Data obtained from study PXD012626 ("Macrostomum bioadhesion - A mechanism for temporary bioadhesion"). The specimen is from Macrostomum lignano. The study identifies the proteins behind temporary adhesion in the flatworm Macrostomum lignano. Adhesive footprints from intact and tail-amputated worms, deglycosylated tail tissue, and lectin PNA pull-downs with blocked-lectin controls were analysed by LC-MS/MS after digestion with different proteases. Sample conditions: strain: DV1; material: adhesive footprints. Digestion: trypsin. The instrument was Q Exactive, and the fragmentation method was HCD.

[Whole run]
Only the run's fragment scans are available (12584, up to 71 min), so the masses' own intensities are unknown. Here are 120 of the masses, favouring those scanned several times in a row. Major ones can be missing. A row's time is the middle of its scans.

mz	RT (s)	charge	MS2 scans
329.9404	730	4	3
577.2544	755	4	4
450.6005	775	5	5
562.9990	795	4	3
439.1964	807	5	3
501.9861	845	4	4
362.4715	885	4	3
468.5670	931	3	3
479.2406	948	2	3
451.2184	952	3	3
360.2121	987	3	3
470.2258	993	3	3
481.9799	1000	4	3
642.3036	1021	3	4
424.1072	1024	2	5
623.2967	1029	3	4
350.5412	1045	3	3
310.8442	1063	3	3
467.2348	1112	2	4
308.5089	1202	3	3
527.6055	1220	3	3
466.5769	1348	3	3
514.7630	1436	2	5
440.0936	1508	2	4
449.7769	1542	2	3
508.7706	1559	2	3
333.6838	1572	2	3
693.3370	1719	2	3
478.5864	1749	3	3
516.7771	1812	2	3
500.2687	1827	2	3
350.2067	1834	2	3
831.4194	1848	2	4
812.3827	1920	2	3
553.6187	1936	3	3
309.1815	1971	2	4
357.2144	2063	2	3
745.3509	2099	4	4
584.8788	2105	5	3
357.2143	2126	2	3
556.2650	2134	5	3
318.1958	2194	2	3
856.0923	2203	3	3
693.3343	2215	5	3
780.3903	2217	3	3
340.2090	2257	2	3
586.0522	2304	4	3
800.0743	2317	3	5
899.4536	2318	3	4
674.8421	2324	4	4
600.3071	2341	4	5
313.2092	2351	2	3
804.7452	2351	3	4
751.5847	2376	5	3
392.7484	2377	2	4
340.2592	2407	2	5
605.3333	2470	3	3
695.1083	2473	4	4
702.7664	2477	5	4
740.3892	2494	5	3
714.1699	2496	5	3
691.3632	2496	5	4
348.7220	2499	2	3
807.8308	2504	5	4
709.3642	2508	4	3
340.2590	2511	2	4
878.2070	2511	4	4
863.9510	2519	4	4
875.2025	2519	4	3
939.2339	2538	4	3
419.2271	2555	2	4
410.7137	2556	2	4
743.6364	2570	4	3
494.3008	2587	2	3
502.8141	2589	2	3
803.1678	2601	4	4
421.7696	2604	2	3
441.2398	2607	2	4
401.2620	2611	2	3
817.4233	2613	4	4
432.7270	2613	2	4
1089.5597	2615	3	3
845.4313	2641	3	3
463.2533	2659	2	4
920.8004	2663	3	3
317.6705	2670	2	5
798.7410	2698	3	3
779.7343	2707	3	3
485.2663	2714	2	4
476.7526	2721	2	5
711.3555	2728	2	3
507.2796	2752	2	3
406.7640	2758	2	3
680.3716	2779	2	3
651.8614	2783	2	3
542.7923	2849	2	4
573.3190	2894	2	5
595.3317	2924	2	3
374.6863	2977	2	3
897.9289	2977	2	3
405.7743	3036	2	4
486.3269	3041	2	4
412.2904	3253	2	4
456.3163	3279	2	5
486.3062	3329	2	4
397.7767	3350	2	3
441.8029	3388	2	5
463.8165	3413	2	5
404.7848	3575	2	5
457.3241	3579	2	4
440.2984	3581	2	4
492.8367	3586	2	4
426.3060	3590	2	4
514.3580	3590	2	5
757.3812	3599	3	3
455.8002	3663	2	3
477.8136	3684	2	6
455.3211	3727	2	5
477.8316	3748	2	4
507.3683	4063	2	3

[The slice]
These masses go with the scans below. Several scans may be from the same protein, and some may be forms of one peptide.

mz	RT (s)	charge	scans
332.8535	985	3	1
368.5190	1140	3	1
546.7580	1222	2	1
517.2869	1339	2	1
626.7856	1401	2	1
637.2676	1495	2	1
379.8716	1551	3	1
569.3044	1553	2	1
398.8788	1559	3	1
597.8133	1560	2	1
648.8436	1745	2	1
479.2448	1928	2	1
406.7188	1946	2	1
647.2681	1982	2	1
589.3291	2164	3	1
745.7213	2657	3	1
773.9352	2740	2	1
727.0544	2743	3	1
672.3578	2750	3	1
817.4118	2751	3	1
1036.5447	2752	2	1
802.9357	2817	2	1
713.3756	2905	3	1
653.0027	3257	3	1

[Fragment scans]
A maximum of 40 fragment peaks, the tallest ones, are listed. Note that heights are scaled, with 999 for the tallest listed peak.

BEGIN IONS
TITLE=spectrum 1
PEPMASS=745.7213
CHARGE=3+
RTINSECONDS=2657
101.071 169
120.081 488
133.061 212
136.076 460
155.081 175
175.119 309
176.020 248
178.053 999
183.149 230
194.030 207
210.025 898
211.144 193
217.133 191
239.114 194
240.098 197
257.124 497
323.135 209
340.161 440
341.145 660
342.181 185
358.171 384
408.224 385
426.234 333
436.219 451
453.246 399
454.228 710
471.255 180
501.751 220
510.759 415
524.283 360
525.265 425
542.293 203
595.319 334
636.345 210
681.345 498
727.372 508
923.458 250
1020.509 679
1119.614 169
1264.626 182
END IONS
Ions assigned:
120.081,F immonium
136.076,Y immonium
175.119,y1
342.181,internal PPF
501.751,y9-H2O 2+
510.759,y9 2+
636.345,y5
681.345,y12 2+
923.458,y8
1020.509,y9
1264.626,y11
Call: LDAPIVTYPPFPGTEANYLR selected as M+1
Est. probability: 0.90
Protein: HECT domain-containing protein (A0A1I8HMT7)

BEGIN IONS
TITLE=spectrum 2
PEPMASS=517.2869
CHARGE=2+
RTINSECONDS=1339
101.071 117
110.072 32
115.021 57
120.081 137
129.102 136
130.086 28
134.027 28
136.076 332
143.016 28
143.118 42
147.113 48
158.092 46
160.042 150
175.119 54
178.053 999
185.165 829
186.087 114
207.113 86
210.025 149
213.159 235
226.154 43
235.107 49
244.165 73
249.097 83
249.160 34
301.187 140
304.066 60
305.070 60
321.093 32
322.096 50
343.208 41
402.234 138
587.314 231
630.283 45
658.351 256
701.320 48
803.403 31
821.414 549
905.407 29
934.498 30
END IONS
Ions assigned:
101.071,Q immonium
129.102,y1-H2O
130.086,y1-NH3
136.076,Y immonium
147.113,y1
158.092,internal GQ-CO
185.165,a2
186.087,internal GQ
207.113,internal YA-CO
213.159,b2
226.154,y2-H2O
235.107,internal YA
244.165,y2
301.187,y3
402.234,y4
587.314,y6
658.351,y7
803.403,y8-H2O
821.414,y8
934.498,y9
Call: VIYAGQTGPK
Est. probability: 0.99
Protein: Cubilin (A0A1I8IDT4)

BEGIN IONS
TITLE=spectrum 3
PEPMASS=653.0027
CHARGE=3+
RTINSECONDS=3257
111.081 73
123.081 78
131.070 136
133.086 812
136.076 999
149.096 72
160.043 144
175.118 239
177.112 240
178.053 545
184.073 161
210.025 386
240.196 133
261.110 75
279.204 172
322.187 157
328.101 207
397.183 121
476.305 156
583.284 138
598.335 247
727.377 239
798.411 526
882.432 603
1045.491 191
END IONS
Ions assigned:
136.076,Y immonium
175.118,y1
322.187,y2
583.284,b5
598.335,y4
727.377,y5
798.411,y6
882.432,b8
1045.491,b9
Call: VRPDDAIDYLAEYLFR selected as M+1
Est. probability: 0.99
Protein: Adenylate kinase 7 (BOX15_Mlig018534g2, A0A267EVK4)

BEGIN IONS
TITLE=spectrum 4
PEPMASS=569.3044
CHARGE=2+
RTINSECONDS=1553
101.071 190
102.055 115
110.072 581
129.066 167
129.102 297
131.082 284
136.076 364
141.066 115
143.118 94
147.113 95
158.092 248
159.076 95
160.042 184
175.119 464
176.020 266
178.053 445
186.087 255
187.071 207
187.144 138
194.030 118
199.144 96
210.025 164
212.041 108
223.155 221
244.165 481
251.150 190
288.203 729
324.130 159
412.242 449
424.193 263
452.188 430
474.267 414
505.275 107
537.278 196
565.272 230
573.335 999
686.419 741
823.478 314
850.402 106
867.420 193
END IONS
Ions assigned:
101.071,a2
102.055,E immonium
110.072,H immonium
129.066,b2
158.092,a3
159.076,internal GE-CO
175.119,y1
186.087,b3
187.071,internal GE
223.155,internal HI-CO
251.150,internal HI
288.203,y2
324.130,internal GEH
412.242,y7 2+
424.193,a5
452.188,b5
474.267,y4
505.275,y9 2+
537.278,a6
565.272,b6
573.335,y5
686.419,y6
823.478,y7
850.402,b9
Call: GAGEHIVGELR
Est. probability: 0.99
Protein: Cubilin (A0A1I8IDT4)

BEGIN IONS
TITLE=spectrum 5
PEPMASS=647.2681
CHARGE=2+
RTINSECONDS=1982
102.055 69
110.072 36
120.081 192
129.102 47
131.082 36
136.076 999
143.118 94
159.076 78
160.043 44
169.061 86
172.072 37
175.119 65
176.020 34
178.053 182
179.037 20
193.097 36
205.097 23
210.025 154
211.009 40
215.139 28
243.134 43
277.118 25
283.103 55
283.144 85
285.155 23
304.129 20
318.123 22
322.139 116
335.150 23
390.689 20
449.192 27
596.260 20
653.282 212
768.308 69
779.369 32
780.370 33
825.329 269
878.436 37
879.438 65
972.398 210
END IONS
Ions assigned:
120.081,F immonium
131.082,a2
136.076,Y immonium
159.076,b2
175.119,y1
205.097,internal FG
304.129,b3-H2O
318.123,y2-NH3
322.139,b3
335.150,y2
449.192,y3
596.260,y4
653.282,y5
768.308,y6
825.329,y7
972.398,y8
Call: TGYFGDGFNC(cam)R
Est. probability: 0.99
Protein: a variant or close relative of Cubilin (A0A1I8IDT4)

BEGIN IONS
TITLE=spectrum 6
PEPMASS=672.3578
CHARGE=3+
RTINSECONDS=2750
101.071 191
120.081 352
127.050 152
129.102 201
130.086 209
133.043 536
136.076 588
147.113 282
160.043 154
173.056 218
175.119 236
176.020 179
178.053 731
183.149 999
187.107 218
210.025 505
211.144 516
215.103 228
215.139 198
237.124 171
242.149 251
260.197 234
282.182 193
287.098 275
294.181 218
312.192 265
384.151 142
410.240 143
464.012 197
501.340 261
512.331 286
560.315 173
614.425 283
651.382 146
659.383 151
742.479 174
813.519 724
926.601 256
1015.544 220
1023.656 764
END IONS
Ions assigned:
101.071,Q immonium
129.102,y1-H2O
130.086,y1-NH3
133.043,C(cam) immonium
136.076,Y immonium
147.113,y1
173.056,b2
260.197,y2
282.182,internal APL
287.098,b3
294.181,internal PIT-H2O
312.192,internal PIT
384.151,b4
410.240,internal PLAQ
501.340,y4
512.331,y9 2+
614.425,y5
651.382,internal PLAQLQ
742.479,y6
813.519,y7
926.601,y8
1023.656,y9
Call: GDNPITYC(cam)APLAQLQLLK
Est. probability: 0.99
Protein: Cubilin (A0A1I8IDT4)

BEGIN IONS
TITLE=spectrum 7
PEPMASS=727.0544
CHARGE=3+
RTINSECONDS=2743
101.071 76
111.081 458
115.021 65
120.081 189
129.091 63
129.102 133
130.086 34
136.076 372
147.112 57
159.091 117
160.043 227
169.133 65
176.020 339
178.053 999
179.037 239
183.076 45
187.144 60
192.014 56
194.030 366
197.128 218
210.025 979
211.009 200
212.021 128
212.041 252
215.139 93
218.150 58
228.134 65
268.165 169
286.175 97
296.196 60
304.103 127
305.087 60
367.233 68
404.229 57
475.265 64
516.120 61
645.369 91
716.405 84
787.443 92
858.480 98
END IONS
Ions assigned:
101.071,Q immonium
129.102,y1-H2O
130.086,y1-NH3
136.076,Y immonium
147.112,y1
159.091,W immonium
187.144,a2
197.128,b2-H2O
215.139,b2
218.150,y2
268.165,b3-H2O
286.175,b3
296.196,internal PVV
367.233,internal PVVA
404.229,y3
475.265,y4
716.405,y7
787.443,y8
858.480,y9
Call: LTAYPVVASAYGQAAAGLAWAK
Est. probability: 0.90
Protein: Perilipin (A0A1I8IAZ3)

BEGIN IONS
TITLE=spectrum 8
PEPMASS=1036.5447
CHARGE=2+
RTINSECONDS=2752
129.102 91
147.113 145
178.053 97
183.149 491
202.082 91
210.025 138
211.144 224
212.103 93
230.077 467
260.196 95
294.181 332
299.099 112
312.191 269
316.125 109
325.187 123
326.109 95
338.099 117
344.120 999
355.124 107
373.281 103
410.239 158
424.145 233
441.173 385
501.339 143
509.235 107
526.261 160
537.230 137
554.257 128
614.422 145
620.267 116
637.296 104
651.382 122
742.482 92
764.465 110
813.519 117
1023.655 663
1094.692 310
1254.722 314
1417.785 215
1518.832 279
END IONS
Against scan 6, the neutral mass is about 57.02 Da heavier. Shared peaks include that scan's y1, y2, y4, y5, y6, y7 and y9. Shifted by that mass: scan 6's b2 to 230.077, b3 to 344.120, b4 to 441.173.
Ions assigned:
129.102,y1-H2O
147.113,y1
183.149,internal PI-CO
202.082,a2
211.144,internal PI
212.103,internal NP
230.077,b2
260.196,y2
294.181,internal PIT-H2O
312.191,internal PIT
316.125,a3
325.187,internal NPI
326.109,b3-H2O
344.120,b3
373.281,y3
410.239,internal PLAQ
424.145,b4-NH3
441.173,b4
501.339,y4
526.261,a5
537.230,b5-NH3
554.257,b5
614.422,y5
637.296,b6-H2O
651.382,internal PLAQLQ
742.482,y6
813.519,y7
1023.655,y9
1094.692,y10
1254.722,y11
1417.785,y12
1518.832,y13
Call: (cam)-GDNPITYC(cam)APLAQLQLLK
Est. probability: 0.70
Protein: Cubilin (A0A1I8IDT4), if the peptide is right

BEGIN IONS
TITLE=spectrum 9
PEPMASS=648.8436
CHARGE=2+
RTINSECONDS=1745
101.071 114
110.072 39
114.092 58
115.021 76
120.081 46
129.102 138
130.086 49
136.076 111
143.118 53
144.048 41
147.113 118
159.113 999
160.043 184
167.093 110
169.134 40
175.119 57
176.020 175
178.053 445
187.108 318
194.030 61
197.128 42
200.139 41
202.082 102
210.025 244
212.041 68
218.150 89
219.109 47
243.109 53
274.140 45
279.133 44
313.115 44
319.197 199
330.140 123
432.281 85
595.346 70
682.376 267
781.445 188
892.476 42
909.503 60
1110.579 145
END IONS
Ions assigned:
101.071,Q immonium
129.102,y1-H2O
130.086,y1-NH3
136.076,Y immonium
147.113,y1
159.113,a2
187.108,b2
200.139,y2-H2O
202.082,internal SN
218.150,y2
243.109,internal NQ
274.140,b3
319.197,y3
330.140,internal SNQ
432.281,y4
595.346,y5
682.376,y6
781.445,y7
892.476,y8-NH3
909.503,y8
1110.579,y10
Call: SVSNQVSYLTAK
Est. probability: 0.99
Protein: VWFA domain-containing protein (A0A1I8JHM6)

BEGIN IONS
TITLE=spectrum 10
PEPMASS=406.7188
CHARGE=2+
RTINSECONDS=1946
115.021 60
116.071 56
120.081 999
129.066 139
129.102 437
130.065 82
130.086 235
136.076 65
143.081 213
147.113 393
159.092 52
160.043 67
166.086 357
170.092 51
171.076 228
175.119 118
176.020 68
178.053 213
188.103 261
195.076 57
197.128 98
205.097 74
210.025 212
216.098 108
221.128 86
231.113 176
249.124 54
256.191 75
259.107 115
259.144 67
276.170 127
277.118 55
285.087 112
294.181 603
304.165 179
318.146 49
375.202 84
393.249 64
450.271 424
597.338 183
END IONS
Ions assigned:
120.081,F immonium
129.102,y1-H2O
130.086,y1-NH3
147.113,y1
188.103,a2
205.097,internal FG
216.098,b2
221.128,internal TF-CO
231.113,internal TF-H2O
249.124,internal TF
276.170,y2-H2O
294.181,y2
304.165,internal FGV
393.249,y3
450.271,y4
597.338,y5
Call: NTFGVFK
Est. probability: 0.99
Protein: ATP-dependent DNA helicase (A0A1I8H8S6)

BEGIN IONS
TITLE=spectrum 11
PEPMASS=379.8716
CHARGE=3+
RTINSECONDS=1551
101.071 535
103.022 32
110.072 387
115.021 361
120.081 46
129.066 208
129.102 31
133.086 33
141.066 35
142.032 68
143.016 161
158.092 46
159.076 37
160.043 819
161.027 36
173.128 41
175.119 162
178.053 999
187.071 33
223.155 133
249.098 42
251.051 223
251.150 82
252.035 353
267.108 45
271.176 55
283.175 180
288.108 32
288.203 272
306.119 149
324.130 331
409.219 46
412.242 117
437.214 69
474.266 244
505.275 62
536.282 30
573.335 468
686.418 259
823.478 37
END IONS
The same neutral mass as scan 4, in a different charge state and at about the same time. The peaks in common include that scan's y1, y2, y4, y5, y6, y7, y7 2+ and y9 2+.
Ions assigned:
101.071,a2
110.072,H immonium
129.066,b2
158.092,a3
175.119,y1
271.176,y2-NH3
288.203,y2
306.119,internal GEH-H2O
324.130,internal GEH
412.242,y7 2+
437.214,internal GEHI
474.266,y4
505.275,y9 2+
573.335,y5
686.418,y6
823.478,y7
Call: GAGEHIVGELR
Est. probability: 0.99
Protein: Cubilin (A0A1I8IDT4)

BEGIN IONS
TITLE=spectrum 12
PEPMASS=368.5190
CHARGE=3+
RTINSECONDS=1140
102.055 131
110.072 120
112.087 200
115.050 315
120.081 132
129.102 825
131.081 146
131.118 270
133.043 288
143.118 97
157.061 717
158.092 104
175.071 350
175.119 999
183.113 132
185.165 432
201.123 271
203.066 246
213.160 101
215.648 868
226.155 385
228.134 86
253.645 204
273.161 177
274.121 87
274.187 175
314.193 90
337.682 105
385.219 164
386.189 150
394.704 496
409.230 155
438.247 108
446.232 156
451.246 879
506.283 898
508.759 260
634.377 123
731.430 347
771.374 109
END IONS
Ions assigned:
102.055,E immonium
112.087,R-NH3 immonium
158.092,y1-NH3
175.071,a2
175.119,y1
203.066,b2
215.648,y3 2+
228.134,internal LN
273.161,y4 2+
314.193,y2-NH3
337.682,y5 2+
386.189,y6-NH3 2+
394.704,y6 2+
451.246,y7 2+
508.759,y8 2+
771.374,y6-NH3
Call: SDLNEDVRR
Est. probability: 0.99
Protein: ATP-dependent DNA helicase (A0A1I8H8S6)
Probable second peptide in the scan: VLC(cam)PKPPHR (3+, m/z 368.54): b2 213.160, y3 409.230, y4 506.283, y5 634.377, y6 731.430

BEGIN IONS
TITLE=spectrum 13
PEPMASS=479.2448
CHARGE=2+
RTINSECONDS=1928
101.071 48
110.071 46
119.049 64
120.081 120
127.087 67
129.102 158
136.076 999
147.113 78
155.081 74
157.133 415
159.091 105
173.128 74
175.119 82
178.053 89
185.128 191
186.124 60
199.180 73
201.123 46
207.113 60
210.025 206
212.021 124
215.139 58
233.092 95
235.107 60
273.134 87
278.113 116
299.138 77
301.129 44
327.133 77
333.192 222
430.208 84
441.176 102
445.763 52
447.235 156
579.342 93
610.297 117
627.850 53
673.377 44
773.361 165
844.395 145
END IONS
Ions assigned:
129.102,y1-H2O
136.076,Y immonium
147.113,y1
157.133,a2
159.091,W immonium
185.128,b2
207.113,internal AY-CO
235.107,internal AY
273.134,internal NW-CO
278.113,internal YN
299.138,internal YY-CO
301.129,internal NW
327.133,internal YY
333.192,y2
430.208,y3-NH3
441.176,internal YYN
447.235,y3
610.297,y4
773.361,y5
844.395,y6
Call: IAYYNWK
Est. probability: 0.99
Protein: Cubilin (A0A1I8IDT4)

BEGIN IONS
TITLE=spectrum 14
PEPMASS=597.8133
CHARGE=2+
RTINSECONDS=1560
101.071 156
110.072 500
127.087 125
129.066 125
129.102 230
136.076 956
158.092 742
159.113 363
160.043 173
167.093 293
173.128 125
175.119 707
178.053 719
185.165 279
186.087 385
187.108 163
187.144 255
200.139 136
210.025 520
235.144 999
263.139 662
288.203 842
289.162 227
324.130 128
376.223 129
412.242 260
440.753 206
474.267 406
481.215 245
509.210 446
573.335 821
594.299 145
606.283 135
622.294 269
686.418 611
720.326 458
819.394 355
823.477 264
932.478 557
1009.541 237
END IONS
Against scan 4, the neutral mass is about 57.02 Da heavier. Shared peaks include scan 4's y1, y2, y4, y5, y6, y7 and y7 2+. Moved by the same mass: that scan's b2 to 186.087, b5 to 509.210, b6 to 622.294.
Ions assigned:
101.071,internal AG-CO
110.072,H immonium
129.066,internal AG
158.092,a2
175.119,y1
186.087,b2
288.203,y2
324.130,internal GEH
412.242,y7 2+
474.267,y4
481.215,a5
509.210,b5
573.335,y5
594.299,a6
622.294,b6
686.418,y6
823.477,y7
1009.541,y9
Call: (cam)-GAGEHIVGELR
Est. probability: 0.70
Protein: Cubilin (A0A1I8IDT4), if the peptide is right

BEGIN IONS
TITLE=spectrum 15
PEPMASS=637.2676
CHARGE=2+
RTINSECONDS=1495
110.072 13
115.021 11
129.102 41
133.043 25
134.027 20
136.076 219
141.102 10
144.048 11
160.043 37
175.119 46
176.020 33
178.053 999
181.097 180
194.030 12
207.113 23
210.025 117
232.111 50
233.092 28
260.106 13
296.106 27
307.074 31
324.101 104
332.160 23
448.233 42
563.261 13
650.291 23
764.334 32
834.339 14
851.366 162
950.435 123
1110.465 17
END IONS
Ions assigned:
133.043,C(cam) immonium
136.076,Y immonium
175.119,y1
296.106,a2
324.101,b2
448.233,y3
563.261,y4
650.291,y5
764.334,y6
834.339,y7-NH3
851.366,y7
950.435,y8
1110.465,y9
Call: YC(cam)VSNSDC(cam)LR
Est. probability: 0.99
Protein: Cubilin (A0A1I8IDT4)

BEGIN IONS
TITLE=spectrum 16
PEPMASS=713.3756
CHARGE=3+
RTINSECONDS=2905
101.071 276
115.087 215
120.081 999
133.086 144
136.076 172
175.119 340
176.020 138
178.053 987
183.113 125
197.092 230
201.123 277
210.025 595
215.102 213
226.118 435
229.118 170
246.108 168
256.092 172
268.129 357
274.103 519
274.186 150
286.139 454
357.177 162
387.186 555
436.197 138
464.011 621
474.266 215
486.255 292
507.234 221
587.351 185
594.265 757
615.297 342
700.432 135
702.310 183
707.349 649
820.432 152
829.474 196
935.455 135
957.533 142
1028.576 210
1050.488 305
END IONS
Ions assigned:
101.071,Q immonium
175.119,y1
197.092,b2-H2O
215.102,b2
268.129,b3-H2O
274.186,y2
286.139,b3
357.177,b4
474.266,y4
587.351,y5
700.432,y6
829.474,y7
957.533,y8
1028.576,y9
Call: (ac)-ATAAQQQQQLAQELLAEVR
Est. probability: 0.99
Protein: tRNA-binding domain-containing protein (A0A1I8FUQ4)

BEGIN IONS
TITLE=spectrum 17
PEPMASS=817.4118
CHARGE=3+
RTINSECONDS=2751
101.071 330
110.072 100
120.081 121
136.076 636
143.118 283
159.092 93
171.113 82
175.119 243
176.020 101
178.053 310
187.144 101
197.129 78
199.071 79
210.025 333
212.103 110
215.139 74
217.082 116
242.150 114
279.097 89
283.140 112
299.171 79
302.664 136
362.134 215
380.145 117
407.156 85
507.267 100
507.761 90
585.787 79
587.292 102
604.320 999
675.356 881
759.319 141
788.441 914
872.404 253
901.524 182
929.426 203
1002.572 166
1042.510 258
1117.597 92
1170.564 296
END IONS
Ions assigned:
101.071,a2
110.072,H immonium
120.081,F immonium
136.076,Y immonium
143.118,internal IG-CO
159.092,W immonium
171.113,internal IG
175.119,y1
187.144,internal TL-CO
197.129,internal TL-H2O
199.071,internal DT-H2O
212.103,internal PN
215.139,internal TL
217.082,internal DT
242.150,internal LQ
279.097,internal YD
283.140,internal APN
299.171,internal GLQ
302.664,y5 2+
362.134,internal YDT-H2O
380.145,internal YDT
407.156,internal QYD
507.267,y4
585.787,b11 2+
587.292,y5-NH3
604.320,y5
675.356,y6
759.319,b7
788.441,y7
872.404,b8
901.524,y8
929.426,b9
1002.572,y9
1042.510,b10
1117.597,y10
1170.564,b11
Call: AGSGYHWIGLQYDTLLAPNAFR
Est. probability: 0.99
Protein: Cubilin (A0A1I8IDT4)

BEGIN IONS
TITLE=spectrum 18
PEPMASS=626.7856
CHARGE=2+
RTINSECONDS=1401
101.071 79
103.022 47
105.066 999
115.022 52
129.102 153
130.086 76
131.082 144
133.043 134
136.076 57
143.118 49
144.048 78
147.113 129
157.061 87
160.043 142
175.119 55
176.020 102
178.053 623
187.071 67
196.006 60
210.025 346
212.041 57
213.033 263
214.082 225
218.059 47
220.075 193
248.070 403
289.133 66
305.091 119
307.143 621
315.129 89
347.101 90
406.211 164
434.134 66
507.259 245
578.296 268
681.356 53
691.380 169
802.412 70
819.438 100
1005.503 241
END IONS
Ions assigned:
101.071,Q immonium
129.102,y1-H2O
130.086,y1-NH3
133.043,C(cam) immonium
147.113,y1
187.071,internal GE
218.059,internal C(cam)G
220.075,a2
248.070,b2
289.133,y2-H2O
305.091,b3
307.143,y2
315.129,internal GEQ
347.101,internal C(cam)GE
406.211,y3
434.134,b4
507.259,y4
578.296,y5
691.380,y6
802.412,y7-NH3
819.438,y7
1005.503,y9
Call: SC(cam)GEQLATVC(cam)K
Est. probability: 0.99
Protein: Cubilin (A0A1I8IDT4)

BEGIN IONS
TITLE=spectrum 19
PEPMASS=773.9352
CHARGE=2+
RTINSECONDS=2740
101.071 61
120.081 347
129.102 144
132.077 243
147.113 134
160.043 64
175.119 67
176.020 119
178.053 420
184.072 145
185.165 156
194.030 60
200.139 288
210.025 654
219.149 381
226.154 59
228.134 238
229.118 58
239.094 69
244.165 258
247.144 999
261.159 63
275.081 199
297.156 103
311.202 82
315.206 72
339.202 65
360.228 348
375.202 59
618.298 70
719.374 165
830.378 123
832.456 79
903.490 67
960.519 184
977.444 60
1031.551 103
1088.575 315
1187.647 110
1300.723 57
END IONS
Ions assigned:
120.081,F immonium
129.102,y1-H2O
147.113,y1
219.149,a2
228.134,internal VGA
247.144,b2
261.159,internal FL
360.228,b3
719.374,y6
832.456,y7
903.490,y8
960.519,y9
1031.551,y10
1088.575,y11
1187.647,y12
1300.723,y13
Call: VFLVGAGALGC(cam)ELLK
Est. probability: 0.99
Protein: E1 ubiquitin-activating enzyme (A0A1I8ICF6)

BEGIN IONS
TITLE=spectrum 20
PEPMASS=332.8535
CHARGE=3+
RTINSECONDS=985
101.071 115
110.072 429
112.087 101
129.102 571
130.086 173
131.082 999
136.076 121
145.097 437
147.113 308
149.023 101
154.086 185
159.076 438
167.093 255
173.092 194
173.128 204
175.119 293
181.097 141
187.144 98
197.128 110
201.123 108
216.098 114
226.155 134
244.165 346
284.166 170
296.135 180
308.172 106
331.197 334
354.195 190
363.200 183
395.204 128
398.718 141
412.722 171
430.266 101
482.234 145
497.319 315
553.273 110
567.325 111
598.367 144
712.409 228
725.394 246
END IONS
Ions assigned:
110.072,H immonium
129.102,y1-H2O
130.086,y1-NH3
147.113,y1
173.128,a2
201.123,b2
216.098,internal SAG
226.155,y2-H2O
244.165,y2
284.166,y5 2+
296.135,internal GTH
331.197,y3
354.195,y7-H2O 2+
363.200,y7 2+
395.204,internal GTHV
398.718,y8 2+
430.266,y4
567.325,y5
725.394,y7
Call: ISAGTHVSPK
Est. probability: 0.99
Protein: HECT domain-containing protein (A0A1I8HMT7)

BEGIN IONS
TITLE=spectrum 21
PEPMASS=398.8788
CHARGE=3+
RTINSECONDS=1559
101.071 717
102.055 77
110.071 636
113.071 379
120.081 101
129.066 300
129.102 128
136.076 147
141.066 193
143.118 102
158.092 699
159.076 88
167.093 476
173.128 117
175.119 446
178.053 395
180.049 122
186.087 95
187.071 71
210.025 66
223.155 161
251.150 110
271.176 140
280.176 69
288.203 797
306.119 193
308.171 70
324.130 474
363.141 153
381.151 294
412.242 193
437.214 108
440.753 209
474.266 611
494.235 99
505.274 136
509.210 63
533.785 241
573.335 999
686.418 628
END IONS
Relative to scan 4, this peptide measures about 57.02 Da heavier. Recurring here: scan 4's b2, b3, y1, y2, y4, y5 and y6. Moved by the same mass, divided by the ion's charge: scan 4's b5 to 509.210, y7 2+ to 440.753, y9 2+ to 533.785.
Ions assigned:
101.071,a2
102.055,E immonium
110.071,H immonium
129.066,b2
158.092,a3
159.076,internal GE-CO
175.119,y1
186.087,b3
187.071,internal GE
271.176,y2-NH3
280.176,internal H(cam)I-CO
288.203,y2
306.119,internal EH(cam)-H2O
308.171,internal H(cam)I
324.130,internal EH(cam)
363.141,internal GEH(cam)-H2O
381.151,internal GEH(cam)
437.214,internal EH(cam)I
440.753,y7 2+
474.266,y4
494.235,internal GEH(cam)I
505.274,y8 2+
509.210,b5
533.785,y9 2+
573.335,y5
686.418,y6
Call: GAGEH(cam)IVGELR
Est. probability: 0.60
Close rivals: (cam)-GAGEHIVGELR (0.10); GAGE(cam)HIVGELR (0.05)
These differ only in where the modification sits.
Protein: Cubilin (A0A1I8IDT4), if the peptide is right

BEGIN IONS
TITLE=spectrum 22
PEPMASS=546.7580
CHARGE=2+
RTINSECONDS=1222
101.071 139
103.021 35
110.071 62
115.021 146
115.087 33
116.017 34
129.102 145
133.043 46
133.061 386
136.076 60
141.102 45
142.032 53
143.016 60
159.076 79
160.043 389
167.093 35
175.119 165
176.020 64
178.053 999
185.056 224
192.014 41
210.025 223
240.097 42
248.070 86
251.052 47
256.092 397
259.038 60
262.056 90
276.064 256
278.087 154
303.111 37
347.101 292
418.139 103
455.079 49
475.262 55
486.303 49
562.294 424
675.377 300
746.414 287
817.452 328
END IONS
Ions assigned:
101.071,Q immonium
133.043,C(cam) immonium
175.119,y1
248.070,a2
276.064,b2
303.111,internal C(cam)AA
347.101,b3
418.139,b4
475.262,y4
562.294,y5
675.377,y6
746.414,y7
817.452,y8
Call: DC(cam)AAISTQAR
Est. probability: 0.99
Protein: Cubilin (A0A1I8IDT4)

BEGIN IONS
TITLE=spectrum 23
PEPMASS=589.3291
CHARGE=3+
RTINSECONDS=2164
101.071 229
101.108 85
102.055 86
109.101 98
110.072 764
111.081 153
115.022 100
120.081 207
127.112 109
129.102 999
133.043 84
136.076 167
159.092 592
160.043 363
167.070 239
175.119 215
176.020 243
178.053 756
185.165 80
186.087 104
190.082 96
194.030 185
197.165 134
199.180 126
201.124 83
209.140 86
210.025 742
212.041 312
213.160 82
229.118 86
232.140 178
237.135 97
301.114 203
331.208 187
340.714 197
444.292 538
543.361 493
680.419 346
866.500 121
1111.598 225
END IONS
Ions assigned:
101.071,Q immonium
101.108,a1
110.072,H immonium
159.092,W immonium
175.119,y1
232.140,y2
301.114,internal DGQ
331.208,y3
340.714,y6 2+
444.292,y4
543.361,y5
680.419,y6
866.500,y7
1111.598,y10
Call: KLDGQLGSTWHVIVGR
Est. probability: 0.99
Protein: ATP-dependent DNA helicase (A0A1I8H8S6)

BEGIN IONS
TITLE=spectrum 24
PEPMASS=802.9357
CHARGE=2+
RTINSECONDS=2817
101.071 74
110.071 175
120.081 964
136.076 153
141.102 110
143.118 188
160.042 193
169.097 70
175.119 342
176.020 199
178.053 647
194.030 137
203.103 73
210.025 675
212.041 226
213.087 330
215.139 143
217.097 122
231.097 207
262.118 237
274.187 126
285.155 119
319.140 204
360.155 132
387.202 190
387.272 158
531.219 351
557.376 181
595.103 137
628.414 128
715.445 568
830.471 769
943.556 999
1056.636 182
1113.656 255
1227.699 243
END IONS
Ions assigned:
120.081,F immonium
175.119,y1
203.103,a2
213.087,b2-H2O
231.097,b2
262.118,internal FN
274.187,y2
285.155,internal NGL
319.140,internal FNG
360.155,b3-H2O
387.272,y3
531.219,b5-H2O
557.376,y5
628.414,y6
715.445,y7
830.471,y8
943.556,y9
1056.636,y10
1113.656,y11
1227.699,y12
Call: ETFNGLLDSAGLLVR
Est. probability: 0.99
Protein: EF-hand domain-containing protein (BOX15_Mlig019152g1, A0A267GYJ0)

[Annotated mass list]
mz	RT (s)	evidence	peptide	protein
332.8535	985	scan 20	ISAGTHVSPK	HECT domain-containing protein (A0A1I8HMT7)
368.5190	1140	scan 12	SDLNEDVRR	ATP-dependent DNA helicase (A0A1I8H8S6)
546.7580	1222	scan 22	DC(cam)AAISTQAR	Cubilin (A0A1I8IDT4)
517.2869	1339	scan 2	VIYAGQTGPK	Cubilin (A0A1I8IDT4)
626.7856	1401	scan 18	SC(cam)GEQLATVC(cam)K	Cubilin (A0A1I8IDT4)
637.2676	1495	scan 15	YC(cam)VSNSDC(cam)LR	Cubilin (A0A1I8IDT4)
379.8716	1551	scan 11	GAGEHIVGELR	Cubilin (A0A1I8IDT4)
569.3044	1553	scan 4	GAGEHIVGELR	Cubilin (A0A1I8IDT4)
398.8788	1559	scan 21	GAGEH(cam)IVGELR (uncertain)	Cubilin (A0A1I8IDT4), if the peptide is right
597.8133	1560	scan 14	(cam)-GAGEHIVGELR (uncertain)	Cubilin (A0A1I8IDT4), if the peptide is right
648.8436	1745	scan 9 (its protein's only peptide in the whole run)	SVSNQVSYLTAK	VWFA domain-containing protein (A0A1I8JHM6) (rests on one peptide)
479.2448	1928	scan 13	IAYYNWK	Cubilin (A0A1I8IDT4)
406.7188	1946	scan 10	NTFGVFK	ATP-dependent DNA helicase (A0A1I8H8S6)
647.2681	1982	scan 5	TGYFGDGFNC(cam)R	a variant or close relative of Cubilin (A0A1I8IDT4)
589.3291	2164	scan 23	KLDGQLGSTWHVIVGR	ATP-dependent DNA helicase (A0A1I8H8S6)
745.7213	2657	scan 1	LDAPIVTYPPFPGTEANYLR selected as M+1	HECT domain-containing protein (A0A1I8HMT7)
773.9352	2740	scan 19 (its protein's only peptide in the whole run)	VFLVGAGALGC(cam)ELLK	E1 ubiquitin-activating enzyme (A0A1I8ICF6) (rests on one peptide)
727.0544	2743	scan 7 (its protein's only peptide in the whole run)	LTAYPVVASAYGQAAAGLAWAK	Perilipin (A0A1I8IAZ3) (rests on one peptide)
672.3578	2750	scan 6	GDNPITYC(cam)APLAQLQLLK	Cubilin (A0A1I8IDT4)
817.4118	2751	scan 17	AGSGYHWIGLQYDTLLAPNAFR	Cubilin (A0A1I8IDT4)
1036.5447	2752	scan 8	(cam)-GDNPITYC(cam)APLAQLQLLK (uncertain)	Cubilin (A0A1I8IDT4), if the peptide is right
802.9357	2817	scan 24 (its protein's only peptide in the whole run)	ETFNGLLDSAGLLVR	EF-hand domain-containing protein (A0A267GYJ0) (rests on one peptide)
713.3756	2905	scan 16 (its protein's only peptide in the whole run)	(ac)-ATAAQQQQQLAQELLAEVR	tRNA-binding domain-containing protein (A0A1I8FUQ4) (rests on one peptide)
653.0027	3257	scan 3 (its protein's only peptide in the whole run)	VRPDDAIDYLAEYLFR selected as M+1	Adenylate kinase 7 (A0A267EVK4) (rests on one peptide)

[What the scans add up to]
- Scans 1 and 20: 2 peptides of HECT domain-containing protein (A0A1I8HMT7). These scans cover residues 933-952 and 958-967 of its 1179 residues.
- Scans 2, 4, 5, 6, 11, 13, 15, 17, 18 and 22: 9 peptides of Cubilin (A0A1I8IDT4) or of its close relatives. Scans 8, 14 and 21 may belong here too.
- Scans 10, 12 and 23: 3 peptides of ATP-dependent DNA helicase (A0A1I8H8S6). These scans cover residues 2596-2604, 2630-2645 and 2656-2662 of its 4888 residues.